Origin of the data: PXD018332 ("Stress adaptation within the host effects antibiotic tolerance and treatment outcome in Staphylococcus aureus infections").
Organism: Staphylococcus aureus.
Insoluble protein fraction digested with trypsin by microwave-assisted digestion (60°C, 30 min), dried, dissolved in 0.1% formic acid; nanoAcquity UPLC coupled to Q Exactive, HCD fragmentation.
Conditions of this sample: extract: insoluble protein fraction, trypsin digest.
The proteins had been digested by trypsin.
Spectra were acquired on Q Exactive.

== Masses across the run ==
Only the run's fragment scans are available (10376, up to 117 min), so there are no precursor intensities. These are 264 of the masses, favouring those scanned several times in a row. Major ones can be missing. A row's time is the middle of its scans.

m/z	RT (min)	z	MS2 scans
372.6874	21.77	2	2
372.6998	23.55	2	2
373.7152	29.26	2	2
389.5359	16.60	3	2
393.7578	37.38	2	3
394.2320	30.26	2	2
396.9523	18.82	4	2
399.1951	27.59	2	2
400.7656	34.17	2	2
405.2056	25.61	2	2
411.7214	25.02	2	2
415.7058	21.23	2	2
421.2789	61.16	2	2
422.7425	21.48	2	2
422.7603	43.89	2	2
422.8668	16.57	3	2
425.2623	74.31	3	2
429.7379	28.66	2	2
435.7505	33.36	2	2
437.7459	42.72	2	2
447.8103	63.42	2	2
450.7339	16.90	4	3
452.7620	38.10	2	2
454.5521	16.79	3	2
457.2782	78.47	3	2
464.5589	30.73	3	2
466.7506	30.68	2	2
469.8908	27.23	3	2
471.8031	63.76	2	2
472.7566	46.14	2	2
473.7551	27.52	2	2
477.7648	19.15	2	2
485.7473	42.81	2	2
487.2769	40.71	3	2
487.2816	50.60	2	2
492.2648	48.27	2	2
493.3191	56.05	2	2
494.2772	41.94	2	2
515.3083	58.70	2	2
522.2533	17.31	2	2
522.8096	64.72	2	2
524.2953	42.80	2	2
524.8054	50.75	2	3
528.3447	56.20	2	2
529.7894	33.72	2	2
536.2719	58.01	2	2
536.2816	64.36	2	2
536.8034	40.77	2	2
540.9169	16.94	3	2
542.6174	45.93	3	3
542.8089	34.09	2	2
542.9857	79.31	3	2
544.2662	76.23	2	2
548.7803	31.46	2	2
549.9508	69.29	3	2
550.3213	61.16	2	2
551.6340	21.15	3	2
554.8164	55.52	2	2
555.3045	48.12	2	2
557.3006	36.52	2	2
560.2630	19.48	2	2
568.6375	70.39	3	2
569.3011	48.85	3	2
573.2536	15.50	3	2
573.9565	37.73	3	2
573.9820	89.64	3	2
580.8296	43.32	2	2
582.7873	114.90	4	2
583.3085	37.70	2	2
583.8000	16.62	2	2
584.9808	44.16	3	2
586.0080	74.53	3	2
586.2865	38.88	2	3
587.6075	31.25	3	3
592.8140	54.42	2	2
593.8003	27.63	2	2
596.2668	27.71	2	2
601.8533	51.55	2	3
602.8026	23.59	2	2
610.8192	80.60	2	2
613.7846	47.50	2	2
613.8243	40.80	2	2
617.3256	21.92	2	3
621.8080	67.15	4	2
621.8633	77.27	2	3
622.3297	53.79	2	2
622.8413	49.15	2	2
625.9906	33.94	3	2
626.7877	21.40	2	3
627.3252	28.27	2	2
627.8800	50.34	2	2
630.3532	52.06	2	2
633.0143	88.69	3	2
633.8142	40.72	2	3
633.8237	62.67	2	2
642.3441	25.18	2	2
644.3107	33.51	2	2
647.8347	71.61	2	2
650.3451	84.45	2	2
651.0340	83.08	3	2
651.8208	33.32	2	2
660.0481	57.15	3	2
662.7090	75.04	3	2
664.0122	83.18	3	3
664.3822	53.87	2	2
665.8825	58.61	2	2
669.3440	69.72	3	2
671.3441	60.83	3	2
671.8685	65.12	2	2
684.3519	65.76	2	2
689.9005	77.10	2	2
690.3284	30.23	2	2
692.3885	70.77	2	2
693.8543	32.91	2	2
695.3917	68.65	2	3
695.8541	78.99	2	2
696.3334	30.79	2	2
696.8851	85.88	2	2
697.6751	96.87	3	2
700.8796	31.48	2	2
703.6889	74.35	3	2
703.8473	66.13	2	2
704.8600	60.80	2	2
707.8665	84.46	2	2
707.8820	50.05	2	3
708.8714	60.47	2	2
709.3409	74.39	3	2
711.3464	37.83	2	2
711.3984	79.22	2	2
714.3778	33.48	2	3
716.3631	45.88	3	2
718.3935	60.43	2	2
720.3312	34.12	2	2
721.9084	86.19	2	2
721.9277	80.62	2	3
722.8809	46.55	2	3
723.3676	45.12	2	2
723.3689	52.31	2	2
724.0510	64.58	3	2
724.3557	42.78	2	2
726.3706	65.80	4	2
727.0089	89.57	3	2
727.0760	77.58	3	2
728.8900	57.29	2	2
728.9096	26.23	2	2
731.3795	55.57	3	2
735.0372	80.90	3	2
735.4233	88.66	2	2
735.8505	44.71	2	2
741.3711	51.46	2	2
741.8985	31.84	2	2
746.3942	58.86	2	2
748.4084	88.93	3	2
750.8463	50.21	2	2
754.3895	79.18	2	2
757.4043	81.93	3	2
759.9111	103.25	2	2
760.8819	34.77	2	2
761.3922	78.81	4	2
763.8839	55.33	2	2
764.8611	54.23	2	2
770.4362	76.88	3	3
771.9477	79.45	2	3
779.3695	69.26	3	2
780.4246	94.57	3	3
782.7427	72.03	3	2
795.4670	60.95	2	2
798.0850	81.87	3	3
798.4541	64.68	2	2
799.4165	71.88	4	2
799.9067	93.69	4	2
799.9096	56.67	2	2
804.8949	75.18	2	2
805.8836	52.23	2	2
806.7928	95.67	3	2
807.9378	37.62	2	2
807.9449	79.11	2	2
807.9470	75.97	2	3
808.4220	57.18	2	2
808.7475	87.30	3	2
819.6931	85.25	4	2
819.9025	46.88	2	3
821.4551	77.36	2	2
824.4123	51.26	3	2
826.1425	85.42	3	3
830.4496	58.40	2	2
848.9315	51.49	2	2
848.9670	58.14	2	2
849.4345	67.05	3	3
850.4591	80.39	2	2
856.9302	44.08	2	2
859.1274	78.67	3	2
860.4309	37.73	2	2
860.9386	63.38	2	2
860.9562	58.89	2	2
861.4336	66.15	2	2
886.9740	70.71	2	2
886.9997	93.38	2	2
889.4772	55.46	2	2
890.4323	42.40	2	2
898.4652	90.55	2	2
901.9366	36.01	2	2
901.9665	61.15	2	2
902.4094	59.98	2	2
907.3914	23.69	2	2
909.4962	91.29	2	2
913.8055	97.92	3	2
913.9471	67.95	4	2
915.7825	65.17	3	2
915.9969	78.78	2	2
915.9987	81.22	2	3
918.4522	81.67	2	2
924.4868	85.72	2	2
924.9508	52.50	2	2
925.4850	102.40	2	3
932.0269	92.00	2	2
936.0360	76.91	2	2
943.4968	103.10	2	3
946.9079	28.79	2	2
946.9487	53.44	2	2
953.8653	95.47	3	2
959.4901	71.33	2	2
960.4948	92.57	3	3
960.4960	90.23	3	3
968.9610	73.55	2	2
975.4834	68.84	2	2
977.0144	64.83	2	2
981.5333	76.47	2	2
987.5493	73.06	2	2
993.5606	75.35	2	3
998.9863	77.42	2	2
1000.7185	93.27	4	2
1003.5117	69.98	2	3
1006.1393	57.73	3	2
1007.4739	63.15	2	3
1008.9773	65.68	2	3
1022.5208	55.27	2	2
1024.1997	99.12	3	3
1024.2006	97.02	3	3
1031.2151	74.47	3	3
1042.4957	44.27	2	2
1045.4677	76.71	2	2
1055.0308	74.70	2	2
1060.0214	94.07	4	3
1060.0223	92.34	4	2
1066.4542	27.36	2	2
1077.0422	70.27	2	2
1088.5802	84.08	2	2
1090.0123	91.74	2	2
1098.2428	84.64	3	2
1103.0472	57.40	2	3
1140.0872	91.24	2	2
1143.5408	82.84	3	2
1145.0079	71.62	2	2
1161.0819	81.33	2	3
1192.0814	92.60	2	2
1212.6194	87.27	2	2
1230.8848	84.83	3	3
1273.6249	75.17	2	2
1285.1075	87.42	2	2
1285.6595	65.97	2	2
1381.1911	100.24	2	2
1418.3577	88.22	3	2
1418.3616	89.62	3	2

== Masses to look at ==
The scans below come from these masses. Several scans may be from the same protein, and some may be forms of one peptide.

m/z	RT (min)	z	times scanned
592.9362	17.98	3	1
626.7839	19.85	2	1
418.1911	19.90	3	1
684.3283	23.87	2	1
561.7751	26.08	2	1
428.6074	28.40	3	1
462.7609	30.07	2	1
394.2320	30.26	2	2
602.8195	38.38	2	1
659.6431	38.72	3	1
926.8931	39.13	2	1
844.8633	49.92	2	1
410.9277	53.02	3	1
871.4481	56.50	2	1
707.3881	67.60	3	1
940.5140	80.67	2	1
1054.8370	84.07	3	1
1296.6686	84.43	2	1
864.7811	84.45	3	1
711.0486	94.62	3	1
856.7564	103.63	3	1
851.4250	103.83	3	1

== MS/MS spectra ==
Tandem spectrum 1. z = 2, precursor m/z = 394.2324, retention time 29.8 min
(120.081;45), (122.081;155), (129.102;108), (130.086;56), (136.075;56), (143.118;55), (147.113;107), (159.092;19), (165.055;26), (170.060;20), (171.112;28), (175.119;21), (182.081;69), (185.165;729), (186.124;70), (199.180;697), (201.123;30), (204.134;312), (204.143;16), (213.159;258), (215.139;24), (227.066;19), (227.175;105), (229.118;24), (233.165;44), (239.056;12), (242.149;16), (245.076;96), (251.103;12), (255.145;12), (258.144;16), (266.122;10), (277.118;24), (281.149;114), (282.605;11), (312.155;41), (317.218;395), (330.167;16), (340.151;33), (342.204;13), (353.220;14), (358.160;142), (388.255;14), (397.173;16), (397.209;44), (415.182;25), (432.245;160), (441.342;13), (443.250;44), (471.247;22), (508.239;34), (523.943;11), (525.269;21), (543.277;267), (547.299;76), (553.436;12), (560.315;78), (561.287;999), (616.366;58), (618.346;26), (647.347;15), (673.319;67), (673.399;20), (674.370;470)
Likeliest peptide: LIEDIGK, 99%
Source protein: UvrABC system protein A (uvrA, P63382)
Fragment ions: y(5) at 561.287; a(2) at 199.180; y(6) at 674.370; y(3) at 317.218; y(2) at 204.134; y(5)-H2O at 543.277; y(4) at 432.245; IED internal at 358.160; y(5)(2+) at 281.149; y(1)-H2O at 129.102; y(1) at 147.113; b(2) at 227.175; ED internal at 245.076; y(2)-H2O at 186.124; y(1)-NH3 at 130.086; IG-CO internal at 143.118; a(4) at 443.250; IED-H2O internal at 340.151; DI-CO internal at 201.123; IG internal at 171.112; EDIG internal at 415.182; DI internal at 229.118; b(4) at 471.247; ED-H2O internal at 227.066

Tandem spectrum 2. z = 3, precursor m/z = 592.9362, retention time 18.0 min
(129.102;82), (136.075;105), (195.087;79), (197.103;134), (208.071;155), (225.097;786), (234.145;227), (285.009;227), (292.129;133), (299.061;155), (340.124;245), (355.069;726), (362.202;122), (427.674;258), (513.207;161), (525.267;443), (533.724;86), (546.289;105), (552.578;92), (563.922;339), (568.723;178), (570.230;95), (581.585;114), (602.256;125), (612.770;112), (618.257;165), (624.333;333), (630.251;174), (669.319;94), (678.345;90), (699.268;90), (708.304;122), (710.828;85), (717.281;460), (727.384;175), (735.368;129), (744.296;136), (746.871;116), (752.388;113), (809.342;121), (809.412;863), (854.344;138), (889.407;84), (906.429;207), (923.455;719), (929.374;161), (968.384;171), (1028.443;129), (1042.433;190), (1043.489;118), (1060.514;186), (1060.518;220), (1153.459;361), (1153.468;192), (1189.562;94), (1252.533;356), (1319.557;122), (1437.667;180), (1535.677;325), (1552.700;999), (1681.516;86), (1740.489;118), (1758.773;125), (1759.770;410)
Likeliest peptide: SHDTFEHNGQVYQSK, 99%
Source protein: Ribonuclease Z (rnz, A0A6A8FCF2)
Fragment ions: y(13) at 1552.700; y(7) at 809.412; b(2) at 225.097; y(8) at 923.455; b(6) at 717.281; y(4) at 525.267; b(11) at 1252.533; y(14)(3+) at 563.922; y(5) at 624.333; y(13)-NH3 at 1535.677; b(7)(2+) at 427.674; b(3) at 340.124; y(2) at 234.145; y(9) at 1060.518; y(8)-NH3 at 906.429; b(10) at 1153.468; y(12) at 1437.667; b(10)-NH3(2+) at 568.723; b(8) at 968.384; b(11)-NH3(2+) at 618.257; b(9)(2+) at 513.207; b(7) at 854.344; a(2) at 197.103; YQ internal at 292.129; y(6)-NH3 at 735.368; y(3) at 362.202; b(12)(2+) at 708.304; y(9)-NH3 at 1043.489; y(6) at 752.388; imm Y at 136.075; b(5)-H2O at 570.230; y(10) at 1189.562; b(6)-H2O at 699.268; y(12)-NH3(2+) at 710.828; y(1)-H2O at 129.102

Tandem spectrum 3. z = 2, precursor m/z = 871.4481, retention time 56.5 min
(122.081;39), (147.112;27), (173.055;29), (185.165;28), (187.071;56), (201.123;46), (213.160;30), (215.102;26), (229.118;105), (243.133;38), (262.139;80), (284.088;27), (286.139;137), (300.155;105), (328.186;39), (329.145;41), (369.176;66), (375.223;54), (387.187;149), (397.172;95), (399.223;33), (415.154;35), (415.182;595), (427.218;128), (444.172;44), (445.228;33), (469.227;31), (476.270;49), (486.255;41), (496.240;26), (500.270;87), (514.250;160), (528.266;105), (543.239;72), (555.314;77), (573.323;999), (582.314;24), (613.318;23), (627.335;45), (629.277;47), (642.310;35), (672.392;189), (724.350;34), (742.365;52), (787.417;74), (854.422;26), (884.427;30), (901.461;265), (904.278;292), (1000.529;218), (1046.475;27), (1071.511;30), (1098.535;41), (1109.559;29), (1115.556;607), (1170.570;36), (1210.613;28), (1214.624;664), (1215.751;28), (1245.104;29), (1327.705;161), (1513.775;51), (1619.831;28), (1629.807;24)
Likeliest peptide: IDGEIVDVNDVPTLDK, 99%
Source protein: UvrABC system protein A (uvrA, P63382)
Fragment ions: y(5) at 573.323; y(11) at 1214.624; y(10) at 1115.556; b(4) at 415.182; y(8) at 901.461; y(9) at 1000.529; y(6) at 672.392; y(12) at 1327.705; a(4) at 387.187; b(3) at 286.139; PTLD internal at 427.218; GEI internal at 300.155; b(2) at 229.118; b(5) at 528.266; b(4)-H2O at 397.172; a(5) at 500.270; y(2) at 262.139; y(5)-H2O at 555.314; y(7) at 787.417; GE internal at 187.071; y(3) at 375.223; b(7) at 742.365; y(14) at 1513.775; y(4) at 476.270; a(2) at 201.123; b(6) at 627.335; DVND internal at 444.172; DVN internal at 329.145; y(10)-NH3 at 1098.535; IVD internal at 328.186; EI internal at 243.133; b(7)-H2O at 724.350; GEIV internal at 399.223; y(8)-NH3 at 884.427; IV internal at 213.160; DG internal at 173.055; IV-CO internal at 185.165; y(1) at 147.112; VD internal at 215.102

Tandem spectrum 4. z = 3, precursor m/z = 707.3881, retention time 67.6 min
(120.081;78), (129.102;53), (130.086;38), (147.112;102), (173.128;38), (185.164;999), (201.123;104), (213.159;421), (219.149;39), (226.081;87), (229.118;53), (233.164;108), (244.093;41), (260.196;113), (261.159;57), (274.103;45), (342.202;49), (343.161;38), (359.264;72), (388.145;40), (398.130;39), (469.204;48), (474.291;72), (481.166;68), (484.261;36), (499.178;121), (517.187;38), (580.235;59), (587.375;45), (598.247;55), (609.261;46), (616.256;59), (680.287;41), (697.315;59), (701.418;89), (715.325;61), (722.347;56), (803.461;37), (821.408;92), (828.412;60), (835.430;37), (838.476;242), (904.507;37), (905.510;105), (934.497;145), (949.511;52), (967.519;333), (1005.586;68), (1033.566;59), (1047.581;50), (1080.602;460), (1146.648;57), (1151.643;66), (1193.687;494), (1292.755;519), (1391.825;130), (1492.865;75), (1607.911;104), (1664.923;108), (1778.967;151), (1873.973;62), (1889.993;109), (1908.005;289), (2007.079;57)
Likeliest peptide: LVENGDTVVIIEHNLDVIK, 99%
Source protein: UvrABC system protein A (uvrA, P63382)
Fragment ions: a(2) at 185.164; y(11) at 1292.755; y(10) at 1193.687; y(9) at 1080.602; b(2) at 213.159; y(8) at 967.519; y(17) at 1908.005; y(7) at 838.476; y(16) at 1778.967; y(12) at 1391.825; y(2) at 260.196; y(17)-H2O at 1889.993; y(15) at 1664.923; y(14) at 1607.911; TV internal at 201.123; y(1) at 147.112; y(6) at 701.418; EN-H2O internal at 226.081; y(13) at 1492.865; y(4) at 474.291; y(3) at 359.264; b(8) at 828.412; y(18) at 2007.079; y(1)-H2O at 129.102; VE internal at 229.118; y(8)-H2O at 949.511; b(3) at 342.202; y(5) at 587.375; GDT internal at 274.103; EN internal at 244.093; NGDT internal at 388.145; y(1)-NH3 at 130.086; VEN internal at 343.161; TV-CO internal at 173.128; y(8)(2+) at 484.261

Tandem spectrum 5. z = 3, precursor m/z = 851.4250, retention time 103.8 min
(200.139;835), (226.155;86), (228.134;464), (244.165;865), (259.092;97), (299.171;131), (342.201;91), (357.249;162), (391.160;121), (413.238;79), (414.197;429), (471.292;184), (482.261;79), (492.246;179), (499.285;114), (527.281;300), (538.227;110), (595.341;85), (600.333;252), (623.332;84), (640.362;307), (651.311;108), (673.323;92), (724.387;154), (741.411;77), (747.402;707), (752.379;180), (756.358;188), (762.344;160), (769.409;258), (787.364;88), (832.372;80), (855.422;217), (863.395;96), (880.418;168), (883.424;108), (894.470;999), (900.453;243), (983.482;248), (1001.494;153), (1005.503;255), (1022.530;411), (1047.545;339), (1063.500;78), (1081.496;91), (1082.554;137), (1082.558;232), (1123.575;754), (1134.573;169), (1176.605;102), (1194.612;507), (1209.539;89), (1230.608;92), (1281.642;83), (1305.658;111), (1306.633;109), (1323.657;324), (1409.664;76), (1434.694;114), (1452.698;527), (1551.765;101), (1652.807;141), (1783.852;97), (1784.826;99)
Likeliest peptide: NIADILEMTVEEATQFFENIPK, 99%
Source protein: UvrABC system protein A (uvrA, P63382)
Fragment ions: y(7) at 894.470; y(2) at 244.165; a(2) at 200.139; y(9) at 1123.575; y(6) at 747.402; y(12) at 1452.698; y(10) at 1194.612; b(2) at 228.134; b(4) at 414.197; y(8) at 1022.530; y(11) at 1323.657; b(6) at 640.362; b(5) at 527.281; b(7) at 769.409; y(8)-NH3 at 1005.503; y(5) at 600.333; b(9)-H2O at 983.482; b(8) at 900.453; y(4) at 471.292; b(7)-NH3 at 752.379; y(3) at 357.249; b(9) at 1001.494; y(14) at 1652.807; b(10)-H2O at 1082.554; b(3) at 299.171; FEN internal at 391.160; a(5) at 499.285; y(12)-H2O at 1434.694; FFEN internal at 538.227; y(11)-NH3 at 1306.633; b(8)-NH3 at 883.424; y(10)-H2O at 1176.605; y(13) at 1551.765; y(15) at 1783.852; EE internal at 259.092; DIL internal at 342.201; y(2)-H2O at 226.155; b(6)-NH3 at 623.332; IADI internal at 413.238; a(7) at 741.411

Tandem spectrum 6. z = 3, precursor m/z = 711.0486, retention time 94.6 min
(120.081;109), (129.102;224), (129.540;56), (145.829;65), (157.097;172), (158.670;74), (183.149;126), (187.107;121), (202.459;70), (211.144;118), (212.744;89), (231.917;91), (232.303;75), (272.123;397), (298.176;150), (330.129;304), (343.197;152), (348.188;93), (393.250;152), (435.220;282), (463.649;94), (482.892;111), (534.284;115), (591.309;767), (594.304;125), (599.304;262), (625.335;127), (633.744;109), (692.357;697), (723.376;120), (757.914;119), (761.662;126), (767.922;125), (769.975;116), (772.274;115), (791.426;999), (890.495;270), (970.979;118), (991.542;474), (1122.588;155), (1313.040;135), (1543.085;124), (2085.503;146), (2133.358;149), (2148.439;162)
Likeliest peptide: GVDVDIPLSIMTVVTGVSGSGK, 99%
Source protein: a variant or close relative of UvrABC system protein A (uvrA, P63382)
Fragment ions: y(9) at 791.426; y(7) at 591.309; y(8) at 692.357; y(11) at 991.542; b(3) at 272.123; DVD internal at 330.129; y(5) at 435.220; y(10) at 890.495; b(6) at 599.304; a(2) at 129.102; b(2) at 157.097; y(12) at 1122.588; PLS internal at 298.176; IP-CO internal at 183.149; y(2)-NH3 at 187.107; y(16)-H2O(2+) at 757.914; IP internal at 211.144; y(6) at 534.284; y(4) at 348.188

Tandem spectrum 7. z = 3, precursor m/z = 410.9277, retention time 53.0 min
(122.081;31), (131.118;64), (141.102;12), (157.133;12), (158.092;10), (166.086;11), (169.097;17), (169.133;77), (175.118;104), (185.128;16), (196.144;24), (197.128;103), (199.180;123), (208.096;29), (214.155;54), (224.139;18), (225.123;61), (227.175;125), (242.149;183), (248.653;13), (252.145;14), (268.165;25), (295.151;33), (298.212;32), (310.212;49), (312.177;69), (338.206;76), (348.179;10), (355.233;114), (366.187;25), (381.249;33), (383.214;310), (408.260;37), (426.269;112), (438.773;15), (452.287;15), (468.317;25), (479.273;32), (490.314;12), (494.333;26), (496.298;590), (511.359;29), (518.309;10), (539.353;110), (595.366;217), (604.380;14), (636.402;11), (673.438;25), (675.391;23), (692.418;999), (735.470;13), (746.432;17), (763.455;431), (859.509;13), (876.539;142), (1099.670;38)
Likeliest peptide: IQLLAPVIAHR, 99%
Source protein: UvrABC system protein A (uvrA, P63382)
Fragment ions: y(6) at 692.418; y(4) at 496.298; y(7) at 763.455; y(3) at 383.214; y(5) at 595.366; b(2) at 242.149; y(8) at 876.539; LL internal at 227.175; LL-CO internal at 199.180; b(3) at 355.233; QLLA internal at 426.269; b(5) at 539.353; y(1) at 175.118; PV internal at 197.128; PV-CO internal at 169.133; b(3)-NH3 at 338.206; y(2) at 312.177; b(2)-NH3 at 225.123; a(2) at 214.155; PVI internal at 310.212; LAPV internal at 381.249; y(2)-NH3 at 295.151; LLA internal at 298.212; y(4)-NH3 at 479.273; a(5) at 511.359; b(4) at 468.317; y(3)-NH3 at 366.187; APV internal at 268.165; y(6)-NH3 at 675.391; b(2)-H2O at 224.139; y(7)-NH3 at 746.432; AP internal at 169.097; LA internal at 185.128; y(8)(2+) at 438.773; y(4)(2+) at 248.653; y(8)-NH3 at 859.509; b(7) at 735.470; LA-CO internal at 157.133; AP-CO internal at 141.102; b(6) at 636.402; PVIAH internal at 518.309; y(1)-NH3 at 158.092

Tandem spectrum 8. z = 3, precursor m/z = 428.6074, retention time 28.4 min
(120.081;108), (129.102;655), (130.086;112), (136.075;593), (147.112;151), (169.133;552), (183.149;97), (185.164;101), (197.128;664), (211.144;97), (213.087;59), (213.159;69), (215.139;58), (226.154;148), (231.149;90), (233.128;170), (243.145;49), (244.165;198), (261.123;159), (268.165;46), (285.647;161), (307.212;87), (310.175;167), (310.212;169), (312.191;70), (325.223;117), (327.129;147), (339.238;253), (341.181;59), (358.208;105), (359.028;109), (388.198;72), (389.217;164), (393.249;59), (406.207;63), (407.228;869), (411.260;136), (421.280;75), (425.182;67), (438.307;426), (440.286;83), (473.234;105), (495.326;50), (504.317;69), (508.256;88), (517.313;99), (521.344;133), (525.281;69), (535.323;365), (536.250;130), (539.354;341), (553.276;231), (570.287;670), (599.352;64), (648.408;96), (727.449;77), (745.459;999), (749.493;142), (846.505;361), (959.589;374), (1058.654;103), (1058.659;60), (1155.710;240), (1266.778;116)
Likeliest peptide: KPVITPIKPYK, 99%
Source protein: Peptide methionine sulfoxide reductase MsrA 2 (msrA2, P65445)
Fragment ions: y(6) at 745.459; y(3) at 407.228; PV internal at 197.128; y(1)-H2O at 129.102; imm Y at 136.075; PV-CO internal at 169.133; b(4) at 438.307; y(8) at 959.589; y(4) at 535.323; y(7) at 846.505; b(5) at 539.354; PIK internal at 339.238; y(10) at 1155.710; PY-CO internal at 233.128; PVI internal at 310.212; y(2) at 310.175; y(3)-H2O at 389.217; PY internal at 261.123; y(1) at 147.112; b(2) at 226.154; b(7) at 749.493; PVIT internal at 411.260; b(5)-H2O at 521.344; b(3) at 325.223; y(1)-NH3 at 130.086; VI-CO internal at 185.164; y(4)-H2O at 517.313; b(4)-NH3(2+) at 211.144; y(5) at 648.408; b(3)-H2O at 307.212; TPIK internal at 440.286; b(4)-NH3 at 421.280; ITP internal at 312.191; VI internal at 213.159; PIKPY internal at 599.352; y(9) at 1058.659; IT internal at 215.139; y(4)(2+) at 268.165

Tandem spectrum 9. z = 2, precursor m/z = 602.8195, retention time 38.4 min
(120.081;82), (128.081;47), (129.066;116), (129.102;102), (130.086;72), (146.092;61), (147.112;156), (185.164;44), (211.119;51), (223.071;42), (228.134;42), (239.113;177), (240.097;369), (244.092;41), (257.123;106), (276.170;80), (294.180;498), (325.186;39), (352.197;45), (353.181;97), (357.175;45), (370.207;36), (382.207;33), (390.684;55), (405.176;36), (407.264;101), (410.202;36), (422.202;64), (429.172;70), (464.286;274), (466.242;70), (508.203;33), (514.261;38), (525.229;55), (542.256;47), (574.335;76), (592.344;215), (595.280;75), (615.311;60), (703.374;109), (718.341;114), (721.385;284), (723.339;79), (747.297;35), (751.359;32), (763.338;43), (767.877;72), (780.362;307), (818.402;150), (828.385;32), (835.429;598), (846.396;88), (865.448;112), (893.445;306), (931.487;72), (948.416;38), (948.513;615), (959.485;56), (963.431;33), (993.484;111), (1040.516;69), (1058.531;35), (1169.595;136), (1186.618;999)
Likeliest peptide: QQLNEQGIFK, 99%
Source protein: Peptide methionine sulfoxide reductase MsrA 2 (msrA2, P65445)
Fragment ions: y(8) at 948.513; y(7) at 835.429; y(2) at 294.180; b(2)-NH3 at 240.097; b(7)-H2O at 780.362; b(8)-H2O at 893.445; y(6) at 721.385; y(4) at 464.286; y(5) at 592.344; b(2)-H2O at 239.113; y(1) at 147.112; y(7)-NH3 at 818.402; y(6)-H2O at 703.374; b(2) at 257.123; y(1)-H2O at 129.102; y(3) at 407.264; b(3)-NH3 at 353.181; imm F at 120.081; y(2)-H2O at 276.170; b(6)-H2O at 723.339; b(5)-H2O at 595.280; y(8)-NH3 at 931.487; y(1)-NH3 at 130.086; NEQG internal at 429.172; b(4)-H2O at 466.242; b(9)-H2O at 1040.516; b(3)-H2O at 352.197; LNE internal at 357.175; LN internal at 228.134; NE internal at 244.092; b(3) at 370.207; b(9) at 1058.531

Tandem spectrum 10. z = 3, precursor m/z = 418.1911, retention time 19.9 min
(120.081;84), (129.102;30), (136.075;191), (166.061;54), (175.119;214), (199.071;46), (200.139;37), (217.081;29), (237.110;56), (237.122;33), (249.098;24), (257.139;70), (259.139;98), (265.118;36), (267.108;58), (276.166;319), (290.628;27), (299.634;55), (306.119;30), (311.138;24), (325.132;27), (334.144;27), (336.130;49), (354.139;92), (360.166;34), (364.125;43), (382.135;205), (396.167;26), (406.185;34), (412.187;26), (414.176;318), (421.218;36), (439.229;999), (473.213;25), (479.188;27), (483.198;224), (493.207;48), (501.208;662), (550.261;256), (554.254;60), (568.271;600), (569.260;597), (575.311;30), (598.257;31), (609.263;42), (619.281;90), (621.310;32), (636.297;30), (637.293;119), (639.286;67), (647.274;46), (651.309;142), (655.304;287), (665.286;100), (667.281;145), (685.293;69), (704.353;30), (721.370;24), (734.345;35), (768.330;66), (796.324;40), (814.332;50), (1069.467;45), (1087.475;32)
Likeliest peptide: FHESPSEYTR, 99%
Source protein: UvrABC system protein A (uvrA, P63382)
Fragment ions: y(3) at 439.229; b(4) at 501.208; y(4) at 568.271; y(2) at 276.166; b(3) at 414.176; y(5) at 655.304; y(4)-H2O at 550.261; b(4)-H2O at 483.198; y(1) at 175.119; imm Y at 136.075; b(6)-H2O at 667.281; y(5)-H2O at 637.293; y(2)-NH3 at 259.139; HES internal at 354.139; imm F at 120.081; a(2) at 257.139; b(6) at 685.293; HE internal at 267.108; b(5)(2+) at 299.634; b(7) at 814.332; HES-H2O internal at 336.130; ES-H2O internal at 199.071; b(7)-H2O at 796.324; YT internal at 265.118; y(3)-H2O at 421.218; y(6)-H2O at 734.345; YT-CO internal at 237.122; y(9)-H2O at 1087.475; b(5) at 598.257; ES internal at 217.081; b(6)-H2O(2+) at 334.144; b(5)-H2O(2+) at 290.628; precursor-H2O(3+) at 412.187; b(3)-H2O at 396.167; a(4) at 473.213; HE-H2O internal at 249.098

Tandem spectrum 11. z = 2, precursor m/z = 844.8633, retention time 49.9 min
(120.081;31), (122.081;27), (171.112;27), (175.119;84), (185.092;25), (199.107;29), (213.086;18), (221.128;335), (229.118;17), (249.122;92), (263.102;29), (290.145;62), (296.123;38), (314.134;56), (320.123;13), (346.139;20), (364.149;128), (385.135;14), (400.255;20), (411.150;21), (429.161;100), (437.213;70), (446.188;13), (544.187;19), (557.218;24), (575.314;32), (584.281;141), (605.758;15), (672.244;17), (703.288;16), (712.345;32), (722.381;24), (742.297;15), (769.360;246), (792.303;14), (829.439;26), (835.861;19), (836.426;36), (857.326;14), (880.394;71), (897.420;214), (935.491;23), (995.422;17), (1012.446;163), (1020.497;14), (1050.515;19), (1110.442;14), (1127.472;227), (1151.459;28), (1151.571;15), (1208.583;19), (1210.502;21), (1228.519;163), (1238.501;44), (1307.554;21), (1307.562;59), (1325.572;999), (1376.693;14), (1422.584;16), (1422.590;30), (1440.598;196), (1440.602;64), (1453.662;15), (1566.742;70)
Likeliest peptide: TFDPTDDQGQFFDR, 99%
Source protein: Peptide methionine sulfoxide reductase MsrA 2 (msrA2, P65445)
Fragment ions: y(11) at 1325.572; a(2) at 221.128; y(6) at 769.360; y(9) at 1127.472; y(7) at 897.420; y(8) at 1012.446; y(10) at 1228.519; y(4) at 584.281; b(3) at 364.149; DPTD internal at 429.161; b(2) at 249.122; y(1) at 175.119; y(7)-NH3 at 880.394; y(3) at 437.213; y(12) at 1440.602; y(2) at 290.145; y(11)-H2O at 1307.562; DPT internal at 314.134; DPT-H2O internal at 296.123; y(5) at 712.345; imm F at 120.081; y(12)-H2O at 1422.590; FD internal at 263.102; PT internal at 199.107; PT-CO internal at 171.112; DP-CO internal at 185.092; PTDDQ internal at 557.218; y(10)-H2O at 1210.502; b(3)-H2O at 346.139; precursor-H2O(2+) at 835.861; DP internal at 213.086; y(8)-NH3 at 995.422; y(10)-H2O(2+) at 605.758; y(9)-NH3 at 1110.442; b(7) at 792.303

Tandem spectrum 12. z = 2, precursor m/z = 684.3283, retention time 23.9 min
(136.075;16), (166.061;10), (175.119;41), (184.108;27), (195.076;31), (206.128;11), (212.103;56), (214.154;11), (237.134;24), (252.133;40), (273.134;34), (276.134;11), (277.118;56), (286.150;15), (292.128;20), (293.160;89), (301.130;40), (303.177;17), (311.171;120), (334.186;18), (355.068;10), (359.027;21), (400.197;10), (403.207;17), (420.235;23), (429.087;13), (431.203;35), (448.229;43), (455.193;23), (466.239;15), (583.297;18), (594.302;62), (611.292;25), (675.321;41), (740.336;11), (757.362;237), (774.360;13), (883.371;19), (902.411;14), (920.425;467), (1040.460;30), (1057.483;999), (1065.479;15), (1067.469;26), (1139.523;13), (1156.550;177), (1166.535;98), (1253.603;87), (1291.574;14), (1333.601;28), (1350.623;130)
Likeliest peptide: NPVHYYQYQR, 99%
Source protein: Peptide methionine sulfoxide reductase MsrA 2 (msrA2, P65445)
Fragment ions: y(7) at 1057.483; y(6) at 920.425; y(5) at 757.362; y(8) at 1156.550; b(3) at 311.171; b(3)-H2O at 293.160; y(9) at 1253.603; y(4) at 594.302; b(2) at 212.103; b(4) at 448.229; precursor-H2O(2+) at 675.321; y(1) at 175.119; HY internal at 301.130; b(4)-NH3 at 431.203; HY-CO internal at 273.134; b(2)-NH3 at 195.076; y(7)-NH3 at 1040.460; a(2) at 184.108; b(5) at 611.292; VH internal at 237.134; a(4) at 420.235; YYQ internal at 455.193; YQ internal at 292.128; PVH internal at 334.186; a(5) at 583.297; y(2) at 303.177; imm Y at 136.075; y(3) at 466.239; b(8) at 1065.479; y(2)-NH3 at 286.150; b(7) at 902.411; b(6) at 774.360; y(8)-NH3 at 1139.523; y(5)-NH3 at 740.336; VHY internal at 400.197

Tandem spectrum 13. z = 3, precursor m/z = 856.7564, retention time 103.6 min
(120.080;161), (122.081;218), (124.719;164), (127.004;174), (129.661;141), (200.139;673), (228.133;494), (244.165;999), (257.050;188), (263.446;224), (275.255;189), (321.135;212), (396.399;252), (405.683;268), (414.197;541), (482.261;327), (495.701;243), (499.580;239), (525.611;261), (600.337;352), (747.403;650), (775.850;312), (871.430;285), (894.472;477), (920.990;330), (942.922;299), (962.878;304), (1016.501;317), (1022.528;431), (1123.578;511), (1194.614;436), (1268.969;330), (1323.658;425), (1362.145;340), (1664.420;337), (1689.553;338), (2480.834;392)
Against scan 5, this peptide measures about 15.99 Da heavier. The peaks in common include scan 5's y(2), y(5), y(6), y(7), y(8), y(9), y(10) and y(11).
Likeliest peptide: NIADILEM[Oxidation]TVEEATQFFENIPK, 90%
Source protein: UvrABC system protein A (uvrA, P63382)
Fragment ions: y(2) at 244.165; a(2) at 200.139; y(6) at 747.403; b(4) at 414.197; y(9) at 1123.578; b(2) at 228.133; y(7) at 894.472; y(10) at 1194.614; y(8) at 1022.528; y(11) at 1323.658; y(5) at 600.337; imm F at 120.080

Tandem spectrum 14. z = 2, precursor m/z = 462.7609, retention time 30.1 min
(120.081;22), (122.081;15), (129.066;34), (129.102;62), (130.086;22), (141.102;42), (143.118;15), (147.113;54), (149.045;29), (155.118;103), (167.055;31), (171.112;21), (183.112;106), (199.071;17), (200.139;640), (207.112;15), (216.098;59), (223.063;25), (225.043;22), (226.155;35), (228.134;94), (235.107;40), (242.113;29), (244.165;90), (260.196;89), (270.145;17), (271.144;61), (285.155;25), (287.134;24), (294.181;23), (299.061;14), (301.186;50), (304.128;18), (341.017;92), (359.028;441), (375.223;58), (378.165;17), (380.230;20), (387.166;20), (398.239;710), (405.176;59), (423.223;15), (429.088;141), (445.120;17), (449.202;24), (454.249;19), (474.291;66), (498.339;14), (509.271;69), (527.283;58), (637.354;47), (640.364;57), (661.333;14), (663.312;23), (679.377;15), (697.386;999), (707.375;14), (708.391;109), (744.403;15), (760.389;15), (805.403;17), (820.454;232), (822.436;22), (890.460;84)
Likeliest peptide: NIGLEPGPK, 99%
Source protein: Ribonuclease Z (rnz, A0A6A8FCF2)
Fragment ions: y(7) at 697.386; b(4) at 398.239; a(2) at 200.139; b(2) at 228.134; y(2) at 244.165; b(5)-H2O at 509.271; y(1)-H2O at 129.102; b(5) at 527.283; y(6) at 640.364; y(1) at 147.113; y(3) at 301.186; y(2)-H2O at 226.155; b(3) at 285.155; y(1)-NH3 at 130.086; IG internal at 171.112; b(4)-H2O at 380.230; precursor-NH3(2+) at 454.249; IG-CO internal at 143.118; y(7)-H2O at 679.377

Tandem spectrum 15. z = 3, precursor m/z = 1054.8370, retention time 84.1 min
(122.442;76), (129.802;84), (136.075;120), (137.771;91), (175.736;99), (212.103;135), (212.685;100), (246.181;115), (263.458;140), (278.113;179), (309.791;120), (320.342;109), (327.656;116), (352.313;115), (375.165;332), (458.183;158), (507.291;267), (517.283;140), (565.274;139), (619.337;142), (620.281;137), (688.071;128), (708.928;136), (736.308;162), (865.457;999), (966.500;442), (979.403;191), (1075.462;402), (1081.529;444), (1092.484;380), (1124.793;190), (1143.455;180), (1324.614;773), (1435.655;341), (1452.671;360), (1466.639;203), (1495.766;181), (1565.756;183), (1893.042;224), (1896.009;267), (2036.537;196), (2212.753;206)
Likeliest peptide: YNTEDINEIYQTLIQNEDTPNFNFVK, 90%
Source protein: Ribonuclease Z (rnz, A0A6A8FCF2)
Fragment ions: y(7) at 865.457; y(11) at 1324.614; y(9) at 1081.529; y(8) at 966.500; b(9)-NH3 at 1075.462; b(9) at 1092.484; y(12) at 1452.671; y(12)-NH3 at 1435.655; y(4) at 507.291; b(12)-H2O at 1466.639; b(8) at 979.403; y(13) at 1565.756; b(2) at 278.113; b(6) at 736.308; PNFNF internal at 620.281; PN internal at 212.103; imm Y at 136.075; y(2) at 246.181

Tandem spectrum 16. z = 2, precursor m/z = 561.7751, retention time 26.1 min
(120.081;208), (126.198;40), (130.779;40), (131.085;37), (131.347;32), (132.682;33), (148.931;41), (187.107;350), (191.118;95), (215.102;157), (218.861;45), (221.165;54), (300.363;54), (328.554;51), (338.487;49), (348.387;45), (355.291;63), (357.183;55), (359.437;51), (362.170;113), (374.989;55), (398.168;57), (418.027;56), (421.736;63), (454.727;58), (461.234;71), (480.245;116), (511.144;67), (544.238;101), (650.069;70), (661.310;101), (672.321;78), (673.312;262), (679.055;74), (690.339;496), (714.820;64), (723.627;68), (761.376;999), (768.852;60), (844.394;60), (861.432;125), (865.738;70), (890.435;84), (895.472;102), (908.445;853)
Likeliest peptide: DVFAQTNEAK, 90%
Source protein: UvrABC system protein A (uvrA, P63382)
Fragment ions: y(7) at 761.376; y(8) at 908.445; y(6) at 690.339; a(2) at 187.107; y(6)-NH3 at 673.312; imm F at 120.081; b(2) at 215.102; b(3) at 362.170; b(5)-NH3 at 544.238; y(8)-H2O at 890.435; y(4) at 461.234; y(8)(2+) at 454.727

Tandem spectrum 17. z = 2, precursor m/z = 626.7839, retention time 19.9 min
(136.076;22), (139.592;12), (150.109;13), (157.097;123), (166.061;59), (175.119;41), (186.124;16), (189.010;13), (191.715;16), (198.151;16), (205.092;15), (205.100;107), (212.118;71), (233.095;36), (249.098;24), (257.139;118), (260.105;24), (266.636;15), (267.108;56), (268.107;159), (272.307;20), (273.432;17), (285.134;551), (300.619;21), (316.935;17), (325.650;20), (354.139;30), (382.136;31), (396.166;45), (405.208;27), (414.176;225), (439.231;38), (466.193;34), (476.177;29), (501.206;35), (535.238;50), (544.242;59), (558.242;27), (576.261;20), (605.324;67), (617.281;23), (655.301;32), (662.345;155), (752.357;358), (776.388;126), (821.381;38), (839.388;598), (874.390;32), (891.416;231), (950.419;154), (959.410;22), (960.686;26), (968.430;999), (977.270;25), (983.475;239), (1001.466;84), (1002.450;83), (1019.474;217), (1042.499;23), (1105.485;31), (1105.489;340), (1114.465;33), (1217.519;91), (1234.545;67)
The same neutral mass as scan 10, at another charge and at about the same time. Recurring here: scan 10's b(3), b(4), y(1), y(3) and y(5).
Likeliest peptide: FHESPSEYTR, 99%
Source protein: UvrABC system protein A (uvrA, P63382)
Fragment ions: y(8) at 968.430; y(7) at 839.388; b(2) at 285.134; y(6) at 752.357; y(9) at 1105.489; b(3) at 414.176; y(8)-H2O at 950.419; a(2) at 257.139; y(9)-H2O(2+) at 544.242; HE internal at 267.108; b(3)-H2O at 396.166; y(1) at 175.119; y(7)-H2O at 821.381; y(3) at 439.231; b(4) at 501.206; y(5) at 655.301; HES internal at 354.139; HE-H2O internal at 249.098; imm Y at 136.076

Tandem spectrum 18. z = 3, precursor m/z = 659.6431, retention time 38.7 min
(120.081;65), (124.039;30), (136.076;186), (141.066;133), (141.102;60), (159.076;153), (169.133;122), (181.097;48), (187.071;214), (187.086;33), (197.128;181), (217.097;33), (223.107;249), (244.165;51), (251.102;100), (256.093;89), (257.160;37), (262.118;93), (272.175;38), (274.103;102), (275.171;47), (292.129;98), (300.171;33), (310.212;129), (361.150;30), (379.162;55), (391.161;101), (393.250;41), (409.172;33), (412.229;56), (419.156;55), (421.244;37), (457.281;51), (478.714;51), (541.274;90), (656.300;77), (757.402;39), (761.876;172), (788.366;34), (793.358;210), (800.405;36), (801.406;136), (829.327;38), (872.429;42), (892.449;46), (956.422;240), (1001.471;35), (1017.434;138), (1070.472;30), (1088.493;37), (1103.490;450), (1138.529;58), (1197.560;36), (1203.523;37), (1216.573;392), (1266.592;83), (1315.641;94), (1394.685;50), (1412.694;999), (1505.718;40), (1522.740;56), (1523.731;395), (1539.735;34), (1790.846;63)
Likeliest peptide: GESYQPVIFYHDEHQK, 99%
Source protein: Peptide methionine sulfoxide reductase MsrA 2 (msrA2, P65445)
Fragment ions: y(11) at 1412.694; y(8) at 1103.490; y(12)-NH3 at 1523.731; y(9) at 1216.573; SY-CO internal at 223.107; y(7) at 956.422; b(2) at 187.071; y(6) at 793.358; imm Y at 136.076; PV internal at 197.128; y(12)-H2O(2+) at 761.876; a(2) at 159.076; PVI internal at 310.212; PV-CO internal at 169.133; b(3) at 274.103; SY internal at 251.102; YQ internal at 292.129; y(10) at 1315.641; y(4) at 541.274; b(3)-H2O at 256.093; y(5) at 656.300; imm F at 120.081; y(14) at 1790.846; y(3) at 412.229; y(12)-H2O at 1522.740; b(4)-H2O at 419.156; SYQ internal at 379.162; PVIF internal at 457.281; y(7)(2+) at 478.714; y(11)-H2O at 1394.685; y(2) at 275.171; PVIFYH internal at 757.402; y(2)-H2O at 257.160; SYQ-H2O internal at 361.150

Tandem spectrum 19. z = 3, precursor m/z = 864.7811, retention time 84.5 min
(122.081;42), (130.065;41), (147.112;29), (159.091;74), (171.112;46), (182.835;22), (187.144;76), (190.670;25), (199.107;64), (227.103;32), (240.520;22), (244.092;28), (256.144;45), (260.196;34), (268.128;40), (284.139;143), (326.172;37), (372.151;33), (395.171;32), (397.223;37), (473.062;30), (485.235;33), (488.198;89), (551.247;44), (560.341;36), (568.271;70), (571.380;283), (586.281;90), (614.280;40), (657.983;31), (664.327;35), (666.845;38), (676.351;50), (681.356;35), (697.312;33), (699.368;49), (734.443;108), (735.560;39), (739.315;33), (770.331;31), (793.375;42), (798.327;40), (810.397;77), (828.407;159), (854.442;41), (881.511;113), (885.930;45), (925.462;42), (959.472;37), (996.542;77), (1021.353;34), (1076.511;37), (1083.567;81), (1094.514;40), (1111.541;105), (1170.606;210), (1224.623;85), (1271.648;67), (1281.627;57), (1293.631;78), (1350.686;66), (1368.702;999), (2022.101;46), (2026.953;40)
Likeliest peptide: TLNEGAIEPWIPTSSDFYPTLLK, 99%
Source protein: UvrABC system protein A (uvrA, P63382)
Fragment ions: y(12) at 1368.702; y(5) at 571.380; y(10) at 1170.606; b(8) at 828.407; PW internal at 284.139; y(7) at 881.511; y(6) at 734.443; b(10) at 1111.541; b(6) at 586.281; PTSSD internal at 488.198; b(11) at 1224.623; y(9) at 1083.567; b(8)-H2O at 810.397; y(8) at 996.542; y(3)(2+) at 187.144; imm W at 159.091; b(6)-H2O at 568.271; y(11) at 1271.648; y(12)-H2O at 1350.686; PT internal at 199.107; b(7) at 699.368; PT-CO internal at 171.112; PW-CO internal at 256.144; b(9) at 925.462; b(10)-NH3 at 1094.514; PWI internal at 397.223; b(7)-H2O at 681.356; y(2) at 260.196; NEGA internal at 372.151; EP internal at 227.103; y(1) at 147.112; NE internal at 244.092

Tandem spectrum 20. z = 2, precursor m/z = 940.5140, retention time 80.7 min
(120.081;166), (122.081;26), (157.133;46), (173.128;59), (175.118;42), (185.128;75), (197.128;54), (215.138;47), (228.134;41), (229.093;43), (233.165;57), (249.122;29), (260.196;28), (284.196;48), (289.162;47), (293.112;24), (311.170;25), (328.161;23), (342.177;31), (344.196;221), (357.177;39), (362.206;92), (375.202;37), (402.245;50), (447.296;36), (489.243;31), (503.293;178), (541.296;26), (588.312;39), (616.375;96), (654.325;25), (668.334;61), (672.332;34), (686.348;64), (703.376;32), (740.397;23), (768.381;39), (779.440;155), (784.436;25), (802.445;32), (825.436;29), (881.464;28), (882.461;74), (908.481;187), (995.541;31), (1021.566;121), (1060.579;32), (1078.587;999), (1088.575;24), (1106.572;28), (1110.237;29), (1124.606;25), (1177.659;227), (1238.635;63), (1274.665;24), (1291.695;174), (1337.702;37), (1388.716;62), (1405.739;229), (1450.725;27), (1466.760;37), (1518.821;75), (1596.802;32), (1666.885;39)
Likeliest peptide: LTFLNNVGLEYLTLNR, 99%
Source protein: UvrABC system protein A (uvrA, P63382)
Fragment ions: y(9) at 1078.587; y(12) at 1405.739; y(10) at 1177.659; b(3)-H2O at 344.196; y(7) at 908.481; y(4) at 503.293; y(11) at 1291.695; imm F at 120.081; y(6) at 779.440; y(8) at 1021.566; y(5) at 616.375; b(3) at 362.206; y(13) at 1518.821; b(6)-NH3 at 686.348; y(12)-NH3 at 1388.716; b(2)-H2O at 197.128; y(3) at 402.245; b(2) at 215.138; y(2) at 289.162; NN internal at 229.093; y(1) at 175.118; LN internal at 228.134; FLN internal at 375.202; y(9)-H2O at 1060.579; b(7) at 802.445; b(6) at 703.376; FLNN internal at 489.243; LNN internal at 342.177; TF internal at 249.122; b(7)-H2O at 784.436; EY internal at 293.112; y(11)-NH3 at 1274.665; NNV internal at 328.161

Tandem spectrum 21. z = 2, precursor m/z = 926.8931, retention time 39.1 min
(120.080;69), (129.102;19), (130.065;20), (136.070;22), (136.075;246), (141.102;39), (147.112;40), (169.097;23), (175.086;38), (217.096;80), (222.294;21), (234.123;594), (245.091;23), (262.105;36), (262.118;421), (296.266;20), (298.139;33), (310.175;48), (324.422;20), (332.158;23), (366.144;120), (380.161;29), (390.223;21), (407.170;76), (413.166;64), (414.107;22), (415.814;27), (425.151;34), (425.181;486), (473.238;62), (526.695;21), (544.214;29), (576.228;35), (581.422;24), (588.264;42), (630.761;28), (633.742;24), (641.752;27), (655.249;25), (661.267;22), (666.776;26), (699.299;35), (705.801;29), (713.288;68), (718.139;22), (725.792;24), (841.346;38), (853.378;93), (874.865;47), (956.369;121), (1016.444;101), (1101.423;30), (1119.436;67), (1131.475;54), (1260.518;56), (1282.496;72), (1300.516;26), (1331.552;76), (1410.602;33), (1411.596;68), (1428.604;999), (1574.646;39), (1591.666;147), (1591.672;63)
Likeliest peptide: NFYPAEDYHQDYYK, 99%
Source protein: Peptide methionine sulfoxide reductase MsrA 2 (msrA2, P65445)
Fragment ions: y(11) at 1428.604; a(2) at 234.123; b(3) at 425.181; b(2) at 262.118; imm Y at 136.075; y(7) at 1016.444; y(6) at 853.378; b(3)-H2O at 407.170; y(10) at 1331.552; imm F at 120.080; PAEDYH internal at 713.288; PAED internal at 413.166; y(12) at 1591.672; y(3) at 473.238; y(9) at 1260.518; y(8) at 1131.475; y(2) at 310.175; y(4) at 588.264; y(1) at 147.112; PA-CO internal at 141.102; y(12)-NH3 at 1574.646; y(5)-NH3 at 699.299; PAEDY internal at 576.228; PAE internal at 298.139; y(11)-H2O at 1410.602; y(11)-H2O(2+) at 705.801; DYHQ internal at 544.214; y(9)(2+) at 630.761; YPA internal at 332.158; PA internal at 169.097; b(2)-NH3 at 245.091; y(1)-H2O at 129.102

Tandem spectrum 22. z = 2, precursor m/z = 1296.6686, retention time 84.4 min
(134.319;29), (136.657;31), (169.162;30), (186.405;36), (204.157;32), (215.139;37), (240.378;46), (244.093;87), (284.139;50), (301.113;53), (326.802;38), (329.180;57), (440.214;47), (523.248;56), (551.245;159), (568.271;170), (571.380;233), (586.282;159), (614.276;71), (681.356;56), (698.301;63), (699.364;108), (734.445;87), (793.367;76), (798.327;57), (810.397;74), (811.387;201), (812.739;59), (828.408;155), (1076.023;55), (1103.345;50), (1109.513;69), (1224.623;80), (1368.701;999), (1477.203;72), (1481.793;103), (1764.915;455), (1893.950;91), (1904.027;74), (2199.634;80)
The same neutral mass as scan 19, at another charge and at about the same time. The peaks in common include scan 19's b(6), b(7), b(8), b(11), y(5), y(6) and y(12).
Likeliest peptide: TLNEGAIEPWIPTSSDFYPTLLK, 90%
Source protein: UvrABC system protein A (uvrA, P63382)
Fragment ions: y(12) at 1368.701; y(15) at 1764.915; y(5) at 571.380; b(8)-NH3 at 811.387; b(6)-H2O at 568.271; b(6) at 586.282; b(8) at 828.408; b(7) at 699.364; y(13) at 1481.793; y(16) at 1893.950; NE internal at 244.093; y(6) at 734.445; b(11) at 1224.623; b(8)-H2O at 810.397; b(3) at 329.180; b(7)-H2O at 681.356; NEG internal at 301.113; PW internal at 284.139; b(4)-H2O at 440.214; b(2) at 215.139

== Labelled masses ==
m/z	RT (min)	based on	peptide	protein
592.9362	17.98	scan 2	SHDTFEHNGQVYQSK	rnz
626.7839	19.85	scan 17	FHESPSEYTR	uvrA
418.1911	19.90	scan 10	FHESPSEYTR	uvrA
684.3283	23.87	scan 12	NPVHYYQYQR	msrA2
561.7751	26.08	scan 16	DVFAQTNEAK	uvrA
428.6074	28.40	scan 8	KPVITPIKPYK	msrA2
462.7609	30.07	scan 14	NIGLEPGPK	rnz
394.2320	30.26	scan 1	LIEDIGK	uvrA
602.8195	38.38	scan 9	QQLNEQGIFK	msrA2
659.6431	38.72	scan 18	GESYQPVIFYHDEHQK	msrA2
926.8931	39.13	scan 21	NFYPAEDYHQDYYK	msrA2
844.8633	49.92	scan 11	TFDPTDDQGQFFDR	msrA2
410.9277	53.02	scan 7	IQLLAPVIAHR	uvrA
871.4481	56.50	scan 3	IDGEIVDVNDVPTLDK	uvrA
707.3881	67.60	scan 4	LVENGDTVVIIEHNLDVIK	uvrA
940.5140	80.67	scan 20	LTFLNNVGLEYLTLNR	uvrA
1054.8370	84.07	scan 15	YNTEDINEIYQTLIQNEDTPNFNFVK	rnz
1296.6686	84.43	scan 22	TLNEGAIEPWIPTSSDFYPTLLK	uvrA
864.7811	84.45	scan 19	TLNEGAIEPWIPTSSDFYPTLLK	uvrA
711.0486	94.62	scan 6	GVDVDIPLSIMTVVTGVSGSGK	a variant or close relative of uvrA
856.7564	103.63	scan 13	NIADILEM[Oxidation]TVEEATQFFENIPK	uvrA
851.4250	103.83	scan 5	NIADILEMTVEEATQFFENIPK	uvrA

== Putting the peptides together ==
- Scans 1, 3, 4, 5, 6, 7, 10, 13, 16, 17, 19, 20 and 22: 10 peptides of UvrABC system protein A (uvrA, P63382) or of its close relatives.
- Scans 2, 14 and 15: 3 peptides of Ribonuclease Z (rnz, A0A6A8FCF2). These scans cover residues 166-174, 180-194 and 274-299 of its 306 residues.
- Scans 8, 9, 11, 12, 18 and 21: 6 peptides of Peptide methionine sulfoxide reductase MsrA 2 (msrA2, P65445). These scans cover residues 78-107, 115-149 and 151-160 of its 177 residues.